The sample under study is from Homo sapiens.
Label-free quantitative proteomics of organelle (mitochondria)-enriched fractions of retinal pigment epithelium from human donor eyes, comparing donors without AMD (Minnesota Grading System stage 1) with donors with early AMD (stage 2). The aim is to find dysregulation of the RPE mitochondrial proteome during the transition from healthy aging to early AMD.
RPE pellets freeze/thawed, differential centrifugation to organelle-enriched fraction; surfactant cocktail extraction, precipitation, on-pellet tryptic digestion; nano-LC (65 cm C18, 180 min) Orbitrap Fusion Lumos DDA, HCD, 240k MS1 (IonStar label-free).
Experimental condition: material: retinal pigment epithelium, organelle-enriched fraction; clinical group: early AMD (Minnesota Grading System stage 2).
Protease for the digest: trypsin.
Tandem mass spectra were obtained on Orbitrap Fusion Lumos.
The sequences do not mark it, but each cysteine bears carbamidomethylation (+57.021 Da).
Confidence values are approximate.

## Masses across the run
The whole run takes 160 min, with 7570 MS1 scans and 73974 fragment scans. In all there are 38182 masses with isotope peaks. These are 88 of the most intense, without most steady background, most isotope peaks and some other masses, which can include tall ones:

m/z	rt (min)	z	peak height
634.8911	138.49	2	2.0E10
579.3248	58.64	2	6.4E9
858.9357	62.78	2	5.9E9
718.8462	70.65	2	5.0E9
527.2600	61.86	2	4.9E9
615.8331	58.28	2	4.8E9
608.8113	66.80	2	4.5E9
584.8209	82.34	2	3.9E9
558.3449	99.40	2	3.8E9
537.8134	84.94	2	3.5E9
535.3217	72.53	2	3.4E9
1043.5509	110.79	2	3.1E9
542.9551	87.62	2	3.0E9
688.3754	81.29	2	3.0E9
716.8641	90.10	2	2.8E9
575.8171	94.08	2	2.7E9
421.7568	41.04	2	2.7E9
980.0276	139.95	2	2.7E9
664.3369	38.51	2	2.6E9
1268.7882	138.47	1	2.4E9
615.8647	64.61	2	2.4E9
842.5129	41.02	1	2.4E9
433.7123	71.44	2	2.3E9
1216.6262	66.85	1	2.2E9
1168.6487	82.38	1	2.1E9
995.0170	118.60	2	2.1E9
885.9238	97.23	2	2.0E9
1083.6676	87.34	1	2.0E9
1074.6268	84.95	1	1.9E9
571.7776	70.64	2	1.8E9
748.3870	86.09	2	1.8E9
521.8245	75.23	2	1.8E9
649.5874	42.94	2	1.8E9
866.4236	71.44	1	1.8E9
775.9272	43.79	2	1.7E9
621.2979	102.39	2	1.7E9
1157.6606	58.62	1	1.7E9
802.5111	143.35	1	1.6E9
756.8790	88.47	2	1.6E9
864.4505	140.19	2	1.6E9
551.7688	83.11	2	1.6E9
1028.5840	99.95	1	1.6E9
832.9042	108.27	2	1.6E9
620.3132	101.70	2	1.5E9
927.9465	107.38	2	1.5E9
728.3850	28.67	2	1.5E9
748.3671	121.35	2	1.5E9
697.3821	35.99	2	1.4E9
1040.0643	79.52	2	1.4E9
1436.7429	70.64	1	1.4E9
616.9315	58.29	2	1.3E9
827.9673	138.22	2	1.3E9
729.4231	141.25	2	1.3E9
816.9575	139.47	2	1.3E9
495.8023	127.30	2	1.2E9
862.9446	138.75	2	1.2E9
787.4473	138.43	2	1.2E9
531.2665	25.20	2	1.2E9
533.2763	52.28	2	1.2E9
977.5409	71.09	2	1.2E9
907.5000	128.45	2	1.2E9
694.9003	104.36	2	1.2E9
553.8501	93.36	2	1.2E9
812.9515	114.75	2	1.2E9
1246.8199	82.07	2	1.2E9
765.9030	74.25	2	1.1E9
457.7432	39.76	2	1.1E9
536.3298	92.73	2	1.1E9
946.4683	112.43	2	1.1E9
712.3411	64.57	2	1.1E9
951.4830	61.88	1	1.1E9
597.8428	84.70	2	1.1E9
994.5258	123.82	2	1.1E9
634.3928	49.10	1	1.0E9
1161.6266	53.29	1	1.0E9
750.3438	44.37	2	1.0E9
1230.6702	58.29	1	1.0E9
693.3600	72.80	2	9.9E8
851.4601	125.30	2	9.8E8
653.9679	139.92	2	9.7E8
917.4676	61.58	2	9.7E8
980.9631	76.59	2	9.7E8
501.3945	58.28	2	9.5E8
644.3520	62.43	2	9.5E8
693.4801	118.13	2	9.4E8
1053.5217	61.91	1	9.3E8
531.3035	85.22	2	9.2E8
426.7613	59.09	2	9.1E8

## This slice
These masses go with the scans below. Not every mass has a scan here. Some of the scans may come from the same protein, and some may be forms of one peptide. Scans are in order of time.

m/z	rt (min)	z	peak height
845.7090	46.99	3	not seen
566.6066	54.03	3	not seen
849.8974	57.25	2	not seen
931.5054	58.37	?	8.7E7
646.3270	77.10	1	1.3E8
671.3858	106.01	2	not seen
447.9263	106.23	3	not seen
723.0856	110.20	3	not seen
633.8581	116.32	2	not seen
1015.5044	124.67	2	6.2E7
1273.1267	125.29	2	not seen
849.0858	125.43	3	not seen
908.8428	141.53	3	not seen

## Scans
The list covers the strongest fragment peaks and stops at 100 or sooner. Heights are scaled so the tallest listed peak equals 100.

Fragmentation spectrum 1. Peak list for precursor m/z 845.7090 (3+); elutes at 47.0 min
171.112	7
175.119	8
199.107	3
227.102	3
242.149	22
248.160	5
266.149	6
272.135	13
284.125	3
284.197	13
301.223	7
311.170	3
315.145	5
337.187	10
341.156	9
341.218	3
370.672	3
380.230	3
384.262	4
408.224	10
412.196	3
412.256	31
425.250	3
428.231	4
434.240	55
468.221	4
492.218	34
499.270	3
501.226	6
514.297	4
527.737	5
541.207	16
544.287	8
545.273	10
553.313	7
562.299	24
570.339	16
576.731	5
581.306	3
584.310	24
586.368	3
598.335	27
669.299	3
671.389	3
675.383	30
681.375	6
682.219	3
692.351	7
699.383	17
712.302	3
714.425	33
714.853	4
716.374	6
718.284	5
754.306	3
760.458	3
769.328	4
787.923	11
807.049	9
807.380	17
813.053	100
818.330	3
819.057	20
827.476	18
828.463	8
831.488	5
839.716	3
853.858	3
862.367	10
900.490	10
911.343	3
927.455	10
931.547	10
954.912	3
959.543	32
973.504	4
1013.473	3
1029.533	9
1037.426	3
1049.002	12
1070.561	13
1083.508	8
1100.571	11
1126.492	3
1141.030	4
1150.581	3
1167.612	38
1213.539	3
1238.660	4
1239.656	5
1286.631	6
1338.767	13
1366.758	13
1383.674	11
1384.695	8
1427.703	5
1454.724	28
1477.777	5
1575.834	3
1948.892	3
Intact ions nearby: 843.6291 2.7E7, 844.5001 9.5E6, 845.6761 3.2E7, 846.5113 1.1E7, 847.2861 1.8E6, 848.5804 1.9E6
Candidates:
1) RDS(+79.97)AGDRAGDAPGEAEADGAGLQLR (0.99)
Protein: Monocarboxylate transporter 3 (SLC16A8, O95907)
Annotated peaks: {"175.12": "y1", "242.15": "int AGL", "272.14": "b2", "284.13": "int DAP", "341.16": "b3-H3PO4", "370.67": "b7-H3PO4++", "412.20": "b4-H3PO4", "412.26": "int GLQL", "492.22": "b10-H3PO4++", "527.74": "b11-H3PO4++", "541.21": "b10++", "576.73": "b11++", "586.37": "y5", "669.30": "b14-H3PO4++", "682.22": "b6", "692.35": "y14++", "714.43": "y7", "718.28": "b14++", "769.33": "b16-H3PO4++", "813.05": "p-H3PO4+++", "818.33": "b16++", "839.72": "p-H2O+++", "862.37": "b18-H3PO4++", "900.49": "y9", "911.34": "b18++", "927.46": "y19++", "954.91": "b21-H3PO4++", "1013.47": "y21++", "1029.53": "y10", "1049.00": "y22++", "1083.51": "y23-H3PO4++", "1100.57": "y11", "1141.03": "y24-H3PO4++", "1286.63": "y13", "1383.67": "y14", "1454.72": "y15"}

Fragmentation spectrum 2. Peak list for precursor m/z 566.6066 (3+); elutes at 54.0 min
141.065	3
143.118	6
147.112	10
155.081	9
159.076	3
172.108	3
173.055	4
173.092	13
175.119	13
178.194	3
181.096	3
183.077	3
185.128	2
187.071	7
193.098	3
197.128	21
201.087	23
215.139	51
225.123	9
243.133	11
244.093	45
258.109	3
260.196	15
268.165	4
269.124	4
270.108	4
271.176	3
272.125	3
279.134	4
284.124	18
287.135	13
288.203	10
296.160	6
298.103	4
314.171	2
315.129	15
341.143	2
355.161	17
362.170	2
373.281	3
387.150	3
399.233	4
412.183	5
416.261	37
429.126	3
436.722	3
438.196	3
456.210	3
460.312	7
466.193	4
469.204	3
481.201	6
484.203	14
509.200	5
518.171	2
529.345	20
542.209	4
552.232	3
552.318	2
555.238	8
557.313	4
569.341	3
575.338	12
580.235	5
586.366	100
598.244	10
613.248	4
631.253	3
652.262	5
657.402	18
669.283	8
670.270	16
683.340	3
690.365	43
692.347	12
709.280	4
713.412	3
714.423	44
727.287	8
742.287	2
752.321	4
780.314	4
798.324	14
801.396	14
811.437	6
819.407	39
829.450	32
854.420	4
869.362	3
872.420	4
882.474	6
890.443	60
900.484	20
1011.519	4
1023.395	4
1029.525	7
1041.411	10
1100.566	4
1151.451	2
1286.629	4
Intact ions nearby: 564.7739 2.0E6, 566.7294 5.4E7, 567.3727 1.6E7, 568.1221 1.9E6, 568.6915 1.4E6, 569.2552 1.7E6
Against scan 1, this peptide measures about 837.31 Da lighter. The peaks in common include scan 1's y1, y5, y7, y9, y10, y11, y13 and y14++.
Candidates:
1) AGDAPGEAEADGAGLQLR (0.99)
Protein: Monocarboxylate transporter 3 (SLC16A8, O95907)
Annotated peaks: {"155.08": "int PG", "159.08": "int DA-CO", "173.06": "int GD", "173.09": "int EA-CO", "175.12": "y1", "183.08": "int EA-H2O", "187.07": "int DA", "201.09": "int EA", "244.09": "b3", "258.11": "int GEA", "271.18": "y2-NH3", "272.13": "int AEA", "284.12": "int DAP", "287.14": "a4", "288.20": "y2", "315.13": "b4", "341.14": "int GDAP", "355.16": "int APGE", "387.15": "int GEAE", "399.23": "y3-NH3", "412.18": "b5", "416.26": "y3", "469.20": "b6", "484.20": "int PGEAE", "529.35": "y4", "555.24": "int PGEAEA", "569.34": "y5-NH3", "580.24": "b7-H2O", "586.37": "y5", "598.24": "b7", "657.40": "y6", "669.28": "b8", "683.34": "y14-H2O++", "692.35": "y14++", "714.42": "y7", "780.31": "b9-H2O", "798.32": "b9", "811.44": "y8-H2O", "829.45": "y8", "869.36": "b10", "882.47": "y9-H2O", "900.48": "y9", "1011.52": "y10-H2O", "1023.40": "b12-H2O", "1029.53": "y10", "1041.41": "b12", "1100.57": "y11", "1151.45": "b14-H2O", "1286.63": "y13"}
Another precursor seems to contribute: ELAEDDSILK/2 at m/z 566.79, with y1 147.11, b2 243.13, y2 260.20, b3 314.17, y3 373.28, y4 460.31, y5 575.34, y6 690.37, y7 819.41, y8 890.44

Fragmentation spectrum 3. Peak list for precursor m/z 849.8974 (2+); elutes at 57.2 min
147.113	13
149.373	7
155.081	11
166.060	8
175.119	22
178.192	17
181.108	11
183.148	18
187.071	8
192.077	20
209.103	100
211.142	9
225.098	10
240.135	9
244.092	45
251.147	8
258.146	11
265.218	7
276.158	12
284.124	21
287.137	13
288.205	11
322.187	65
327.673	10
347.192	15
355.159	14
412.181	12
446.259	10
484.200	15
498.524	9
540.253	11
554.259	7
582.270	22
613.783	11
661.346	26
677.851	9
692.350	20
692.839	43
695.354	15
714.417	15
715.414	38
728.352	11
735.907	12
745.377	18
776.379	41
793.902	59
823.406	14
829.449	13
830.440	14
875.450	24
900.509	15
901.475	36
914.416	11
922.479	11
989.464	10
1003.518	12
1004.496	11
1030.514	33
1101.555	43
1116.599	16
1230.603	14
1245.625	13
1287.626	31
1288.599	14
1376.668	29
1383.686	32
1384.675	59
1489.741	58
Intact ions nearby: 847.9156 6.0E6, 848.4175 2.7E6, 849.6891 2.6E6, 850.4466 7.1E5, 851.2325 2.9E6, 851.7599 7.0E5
Compared with scan 2, the neutral mass is about 0.98 Da heavier. The peaks in common include that scan's b3, b5, y1 and y2. Moved by the same mass: that scan's y7 to 715.41, y8 to 830.44, y9 to 901.48, y10 to 1030.51, y11 to 1101.56.
Candidates:
1) AGDAPGEAEADGAGLQ(+0.98)LR (0.90)
Protein: Monocarboxylate transporter 3 (SLC16A8, O95907)
Annotated peaks: {"175.12": "y1", "244.09": "b3", "284.12": "int DAP", "288.21": "y2", "355.16": "int APGE", "412.18": "b5", "692.84": "y14++", "715.41": "y7", "728.35": "y15++", "830.44": "y8", "901.48": "y9", "1030.51": "y10", "1101.56": "y11", "1230.60": "y12", "1287.63": "y13", "1384.68": "y14"}

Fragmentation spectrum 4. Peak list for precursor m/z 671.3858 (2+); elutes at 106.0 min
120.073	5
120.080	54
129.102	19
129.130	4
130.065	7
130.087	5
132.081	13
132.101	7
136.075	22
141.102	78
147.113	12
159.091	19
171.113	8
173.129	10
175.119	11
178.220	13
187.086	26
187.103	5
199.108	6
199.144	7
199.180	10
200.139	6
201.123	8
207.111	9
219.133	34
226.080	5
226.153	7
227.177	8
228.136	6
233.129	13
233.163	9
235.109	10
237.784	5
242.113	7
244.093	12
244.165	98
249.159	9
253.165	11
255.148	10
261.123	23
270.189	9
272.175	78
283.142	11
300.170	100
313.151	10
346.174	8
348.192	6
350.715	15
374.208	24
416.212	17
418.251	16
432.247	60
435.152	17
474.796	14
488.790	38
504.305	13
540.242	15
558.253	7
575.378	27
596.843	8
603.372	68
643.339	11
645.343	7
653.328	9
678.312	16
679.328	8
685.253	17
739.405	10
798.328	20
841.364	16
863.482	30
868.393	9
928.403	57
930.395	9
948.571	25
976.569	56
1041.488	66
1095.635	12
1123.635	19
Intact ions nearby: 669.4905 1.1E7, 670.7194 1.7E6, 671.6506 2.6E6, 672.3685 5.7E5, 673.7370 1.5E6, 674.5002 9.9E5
Candidates:
1) LRPHVPYLFSL (0.99)
Protein: Monocarboxylate transporter 3 (SLC16A8, O95907)
Annotated peaks: {"120.08": "imm(F)", "132.10": "y1", "136.08": "imm(Y)", "201.12": "y2-H2O", "219.13": "y2", "253.17": "b2-NH3", "270.19": "b2", "348.19": "y3-H2O", "350.72": "b6++", "374.21": "int PYL", "432.25": "b7++", "488.79": "b8++", "504.31": "b4", "575.38": "a5", "596.84": "b10-H2O++", "603.37": "b5", "739.41": "y6", "863.48": "b7", "948.57": "a8", "976.57": "b8", "1123.64": "b9"}

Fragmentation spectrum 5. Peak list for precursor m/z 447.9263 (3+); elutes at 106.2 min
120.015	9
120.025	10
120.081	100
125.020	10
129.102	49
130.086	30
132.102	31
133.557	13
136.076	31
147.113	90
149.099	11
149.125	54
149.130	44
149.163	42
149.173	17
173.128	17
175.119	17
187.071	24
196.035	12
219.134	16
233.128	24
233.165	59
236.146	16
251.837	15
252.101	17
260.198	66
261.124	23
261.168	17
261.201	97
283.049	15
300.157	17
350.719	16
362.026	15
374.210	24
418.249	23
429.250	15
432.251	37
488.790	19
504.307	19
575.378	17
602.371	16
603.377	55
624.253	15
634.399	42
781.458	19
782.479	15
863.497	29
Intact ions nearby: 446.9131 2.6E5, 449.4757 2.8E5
The same neutral mass as scan 4, at another charge and at about the same time. Recurring here: that scan's b4, b5, b6++, b7, b7++, b8++, y1 and y2.
Candidates:
1) LRPHVPYLFSL (0.99)
Protein: Monocarboxylate transporter 3 (SLC16A8, O95907)
Annotated peaks: {"120.08": "imm(F)", "132.10": "y1", "136.08": "imm(Y)", "175.12": "b3-H2O++", "219.13": "y2", "350.72": "b6++", "374.21": "int PYL", "432.25": "b7++", "488.79": "b8++", "504.31": "b4", "575.38": "a5", "603.38": "b5", "863.50": "b7"}

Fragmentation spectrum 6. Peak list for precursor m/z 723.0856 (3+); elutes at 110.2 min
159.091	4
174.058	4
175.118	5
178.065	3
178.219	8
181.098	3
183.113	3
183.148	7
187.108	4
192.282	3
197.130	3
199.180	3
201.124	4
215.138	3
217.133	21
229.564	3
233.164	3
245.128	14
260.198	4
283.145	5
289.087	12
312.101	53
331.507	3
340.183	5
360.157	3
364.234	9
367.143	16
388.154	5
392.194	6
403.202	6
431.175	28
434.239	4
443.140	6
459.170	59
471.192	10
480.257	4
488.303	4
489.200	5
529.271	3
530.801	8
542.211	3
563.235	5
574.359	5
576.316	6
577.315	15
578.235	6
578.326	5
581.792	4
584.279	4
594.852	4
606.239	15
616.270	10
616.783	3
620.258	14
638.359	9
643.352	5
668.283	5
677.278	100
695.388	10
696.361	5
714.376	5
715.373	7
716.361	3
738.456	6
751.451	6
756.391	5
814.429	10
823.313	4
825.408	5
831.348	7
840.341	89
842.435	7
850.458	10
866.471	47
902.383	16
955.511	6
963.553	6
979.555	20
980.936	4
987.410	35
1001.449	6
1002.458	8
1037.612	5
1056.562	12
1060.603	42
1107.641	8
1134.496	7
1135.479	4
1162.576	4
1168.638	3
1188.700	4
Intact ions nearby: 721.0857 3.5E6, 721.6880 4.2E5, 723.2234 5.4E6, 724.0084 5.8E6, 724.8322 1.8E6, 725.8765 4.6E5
Candidates:
1) RPSSPLIDIKPIEFGVLSAK (0.90)
Protein: Synaptotagmin-17 (SYT17, Q9BSW7)
Annotated peaks: {"201.12": "y2-NH3", "530.80": "y10++", "574.36": "y6", "594.85": "y11++", "638.36": "b6", "751.45": "b7", "850.46": "y8", "866.47": "b8", "963.55": "y9", "979.56": "b9", "1060.60": "y10", "1107.64": "b10", "1188.70": "y11"}

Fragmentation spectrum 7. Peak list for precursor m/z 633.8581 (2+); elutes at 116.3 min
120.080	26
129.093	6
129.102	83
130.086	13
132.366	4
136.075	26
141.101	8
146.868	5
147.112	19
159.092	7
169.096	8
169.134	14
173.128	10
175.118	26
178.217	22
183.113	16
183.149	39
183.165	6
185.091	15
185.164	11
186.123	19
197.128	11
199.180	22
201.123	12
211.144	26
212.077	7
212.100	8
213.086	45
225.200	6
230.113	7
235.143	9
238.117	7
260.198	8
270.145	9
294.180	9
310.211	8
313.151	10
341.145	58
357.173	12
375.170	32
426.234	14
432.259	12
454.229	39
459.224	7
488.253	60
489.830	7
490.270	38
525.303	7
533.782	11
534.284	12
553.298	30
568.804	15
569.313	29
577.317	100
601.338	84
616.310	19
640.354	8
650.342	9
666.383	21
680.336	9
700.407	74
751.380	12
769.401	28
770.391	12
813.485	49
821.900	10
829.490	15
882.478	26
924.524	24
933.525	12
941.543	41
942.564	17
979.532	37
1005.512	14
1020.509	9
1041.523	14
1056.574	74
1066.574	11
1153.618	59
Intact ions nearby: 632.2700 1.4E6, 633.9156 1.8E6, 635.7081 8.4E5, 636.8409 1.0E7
Candidates:
1) IPDQLVILD(-18.01)MK (0.85)
Protein: Transmembrane emp24 domain-containing protein 10 (TMED10, P49755)
Annotated peaks: {"129.10": "y1-H2O", "130.09": "y1-NH3", "147.11": "y1", "183.15": "a2", "185.09": "int PD-CO", "211.14": "b2", "213.09": "int PD", "341.15": "int PDQ", "357.17": "int DQL", "375.17": "y3", "426.23": "a4", "454.23": "b4", "488.25": "y4", "553.30": "int PDQLV", "568.80": "y10-NH3++", "577.32": "y10++", "601.34": "y5", "666.38": "b6", "700.41": "y6", "813.49": "y7", "924.52": "y8-NH3", "941.54": "y8", "1056.57": "y9", "1153.62": "y10"}

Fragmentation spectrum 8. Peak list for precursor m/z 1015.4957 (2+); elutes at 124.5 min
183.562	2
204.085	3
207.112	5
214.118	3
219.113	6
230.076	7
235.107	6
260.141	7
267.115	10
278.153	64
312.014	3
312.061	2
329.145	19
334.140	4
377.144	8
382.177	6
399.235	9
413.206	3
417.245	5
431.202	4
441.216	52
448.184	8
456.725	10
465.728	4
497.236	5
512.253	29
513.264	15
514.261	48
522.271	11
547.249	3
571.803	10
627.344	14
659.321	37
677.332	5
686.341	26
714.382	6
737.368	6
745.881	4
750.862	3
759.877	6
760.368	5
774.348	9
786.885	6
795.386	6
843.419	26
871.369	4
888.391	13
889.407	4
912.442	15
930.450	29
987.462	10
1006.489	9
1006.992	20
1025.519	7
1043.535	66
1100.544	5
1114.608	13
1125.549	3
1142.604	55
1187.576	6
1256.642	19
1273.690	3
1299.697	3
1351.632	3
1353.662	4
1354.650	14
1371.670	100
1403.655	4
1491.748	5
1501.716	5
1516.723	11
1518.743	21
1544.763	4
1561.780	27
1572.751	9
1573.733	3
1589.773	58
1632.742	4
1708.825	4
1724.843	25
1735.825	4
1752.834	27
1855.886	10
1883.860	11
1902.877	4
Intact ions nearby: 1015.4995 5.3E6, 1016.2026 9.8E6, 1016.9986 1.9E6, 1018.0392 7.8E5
Candidates:
1) RLEDLSESIVNDFAYMK (0.99)
Protein: Transmembrane emp24 domain-containing protein 10 (TMED10, P49755)
Annotated peaks: {"207.11": "int AY-CO", "214.12": "int VN", "219.11": "int FA", "230.08": "int ND", "235.11": "int AY", "260.14": "y2-H2O", "278.15": "y2", "329.15": "int VND", "334.14": "int DFA", "377.14": "int NDF", "382.18": "int FAY", "399.24": "b3", "441.22": "y3", "448.18": "int NDFA", "456.73": "b8-H2O++", "465.73": "b8++", "497.24": "b4-NH3", "512.25": "y4", "513.26": "b9-H2O++", "514.26": "b4", "522.27": "b9++", "571.80": "b10++", "627.34": "b5", "659.32": "y5", "677.33": "b12-H2O++", "686.34": "b12++", "714.38": "b6", "750.86": "b13-H2O++", "759.88": "b13++", "774.35": "y6", "786.89": "b14-NH3++", "795.39": "b14++", "843.42": "b7", "871.37": "y7-NH3", "888.39": "y7", "912.44": "b8-H2O", "930.45": "b8", "987.46": "y8", "1006.49": "p-H2O++", "1006.99": "p-NH3++", "1025.52": "b9-H2O", "1043.54": "b9", "1100.54": "y9", "1114.61": "a10", "1142.60": "b10", "1187.58": "y10", "1256.64": "b11", "1353.66": "b12-H2O", "1354.65": "b12-NH3", "1371.67": "b12", "1403.66": "y12", "1501.72": "b13-NH3", "1516.72": "y13", "1518.74": "b13", "1561.78": "a14", "1572.75": "b14-NH3", "1589.77": "b14", "1724.84": "a15", "1735.83": "b15-NH3", "1752.83": "b15", "1855.89": "y16-H2O"}

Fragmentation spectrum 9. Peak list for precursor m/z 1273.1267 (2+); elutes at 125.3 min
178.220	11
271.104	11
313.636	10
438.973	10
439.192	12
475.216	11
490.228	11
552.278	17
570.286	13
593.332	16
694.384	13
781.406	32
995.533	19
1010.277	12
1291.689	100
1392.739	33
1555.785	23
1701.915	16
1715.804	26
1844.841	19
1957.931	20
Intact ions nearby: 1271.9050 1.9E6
Candidates:
1) SVSNSILECYTPAQTISTEFAVK (0.99)
Protein: Hepatocyte growth factor receptor (MET, P08581)
Annotated peaks: {"475.22": "b5", "570.29": "b6-H2O", "593.33": "y5", "694.38": "y6", "781.41": "y7", "995.53": "y9", "1291.69": "y12", "1392.74": "y13", "1555.79": "y14", "1715.80": "y15", "1844.84": "y16", "1957.93": "y17"}

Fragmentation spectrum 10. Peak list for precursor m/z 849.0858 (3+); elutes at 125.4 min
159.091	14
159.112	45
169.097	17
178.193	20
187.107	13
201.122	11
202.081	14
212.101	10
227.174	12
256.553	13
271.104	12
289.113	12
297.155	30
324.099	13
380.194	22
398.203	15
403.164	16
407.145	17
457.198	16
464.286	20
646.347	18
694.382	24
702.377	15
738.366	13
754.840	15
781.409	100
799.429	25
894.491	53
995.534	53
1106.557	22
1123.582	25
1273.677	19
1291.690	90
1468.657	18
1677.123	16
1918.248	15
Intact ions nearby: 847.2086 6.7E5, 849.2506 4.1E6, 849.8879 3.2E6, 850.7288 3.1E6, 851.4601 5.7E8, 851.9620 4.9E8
Same neutral mass as scan 9, in a different charge state and at about the same time. The peaks in common include scan 9's y6, y7, y9 and y12.
Candidates:
1) SVSNSILECYTPAQTISTEFAVK (0.90)
Protein: Hepatocyte growth factor receptor (MET, P08581)
Annotated peaks: {"159.11": "y3++", "169.10": "b2-H2O", "187.11": "b2", "201.12": "int SI", "202.08": "int SN", "227.17": "int IL", "271.10": "int SNS-H2O", "289.11": "int SNS", "297.16": "int PAQ", "324.10": "int CY", "398.20": "int TPAQ", "403.16": "int LEC", "457.20": "b5-H2O", "464.29": "y4", "646.35": "y12++", "694.38": "y6", "781.41": "y7", "894.49": "y8", "995.53": "y9", "1273.68": "y12-H2O", "1291.69": "y12"}

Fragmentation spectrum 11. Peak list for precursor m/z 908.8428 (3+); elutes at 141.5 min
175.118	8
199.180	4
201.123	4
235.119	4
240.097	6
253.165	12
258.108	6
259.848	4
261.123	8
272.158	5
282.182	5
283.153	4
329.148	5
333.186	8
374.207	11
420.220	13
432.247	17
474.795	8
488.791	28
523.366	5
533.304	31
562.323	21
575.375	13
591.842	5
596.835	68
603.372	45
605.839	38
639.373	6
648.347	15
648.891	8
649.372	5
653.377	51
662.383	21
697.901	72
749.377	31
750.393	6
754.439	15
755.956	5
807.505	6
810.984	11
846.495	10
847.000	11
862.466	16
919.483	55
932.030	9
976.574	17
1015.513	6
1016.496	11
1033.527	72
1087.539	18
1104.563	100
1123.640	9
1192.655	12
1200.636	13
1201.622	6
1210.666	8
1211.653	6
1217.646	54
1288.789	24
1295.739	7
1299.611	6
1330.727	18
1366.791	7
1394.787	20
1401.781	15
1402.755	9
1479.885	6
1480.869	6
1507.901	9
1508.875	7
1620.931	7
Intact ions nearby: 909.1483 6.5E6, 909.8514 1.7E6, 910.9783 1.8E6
Compared with scan 5, the neutral mass is about 1382.75 Da heavier. Shared peaks include scan 5's b5, b7++ and b8++.
Candidates:
1) LRPHVPYLFSLALLANGLTDLSSAR (0.99)
Protein: Monocarboxylate transporter 3 (SLC16A8, O95907)
Annotated peaks: {"175.12": "y1", "201.12": "int SL", "235.12": "int PH", "253.17": "b2-NH3", "261.12": "int PY", "272.16": "int SLA", "333.19": "y3", "374.21": "int PYL", "420.22": "y4", "432.25": "b7++", "488.79": "b8++", "533.30": "y5", "562.32": "b9++", "575.38": "a5", "596.84": "b10-H2O++", "603.37": "b5", "605.84": "b10++", "653.38": "b11-H2O++", "662.38": "b11++", "697.90": "b12++", "749.38": "y7", "754.44": "b13++", "810.98": "b14++", "846.50": "b15++", "847.00": "b15++ iso1", "862.47": "y8", "919.48": "y9", "932.03": "b17++", "976.57": "b8", "1015.51": "y10-H2O", "1016.50": "y10-NH3", "1033.53": "y10", "1087.54": "y11-NH3", "1104.56": "y11", "1123.64": "b9", "1192.66": "b10-H2O", "1200.64": "y12-NH3", "1210.67": "b10", "1217.65": "y12", "1330.73": "y13", "1366.79": "a12", "1394.79": "b12", "1401.78": "y14"}

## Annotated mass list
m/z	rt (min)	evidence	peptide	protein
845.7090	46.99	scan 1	RDS(+79.97)AGDRAGDAPGEAEADGAGLQLR	SLC16A8
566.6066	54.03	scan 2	AGDAPGEAEADGAGLQLR	SLC16A8
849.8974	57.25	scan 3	AGDAPGEAEADGAGLQ(+0.98)LR	SLC16A8
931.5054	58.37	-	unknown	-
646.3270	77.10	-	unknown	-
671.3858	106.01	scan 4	LRPHVPYLFSL	SLC16A8
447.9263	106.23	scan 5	LRPHVPYLFSL	SLC16A8
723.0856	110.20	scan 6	RPSSPLIDIKPIEFGVLSAK	SYT17
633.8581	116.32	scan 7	IPDQLVILD(-18.01)MK	TMED10
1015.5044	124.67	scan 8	RLEDLSESIVNDFAYMK	TMED10
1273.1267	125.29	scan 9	SVSNSILECYTPAQTISTEFAVK	MET
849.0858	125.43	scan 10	SVSNSILECYTPAQTISTEFAVK	MET
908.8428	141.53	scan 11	LRPHVPYLFSLALLANGLTDLSSAR	SLC16A8

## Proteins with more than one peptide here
- Scans 1, 2, 3, 4, 5 and 11: 4 peptides of Monocarboxylate transporter 3 (SLC16A8, O95907). These scans cover residues 206-230 and 315-339 of its 504 residues.
- Scans 7 and 8: 2 peptides of Transmembrane emp24 domain-containing protein 10 (TMED10, P49755). These scans cover residues 117-127 and 153-169 of its 219 residues.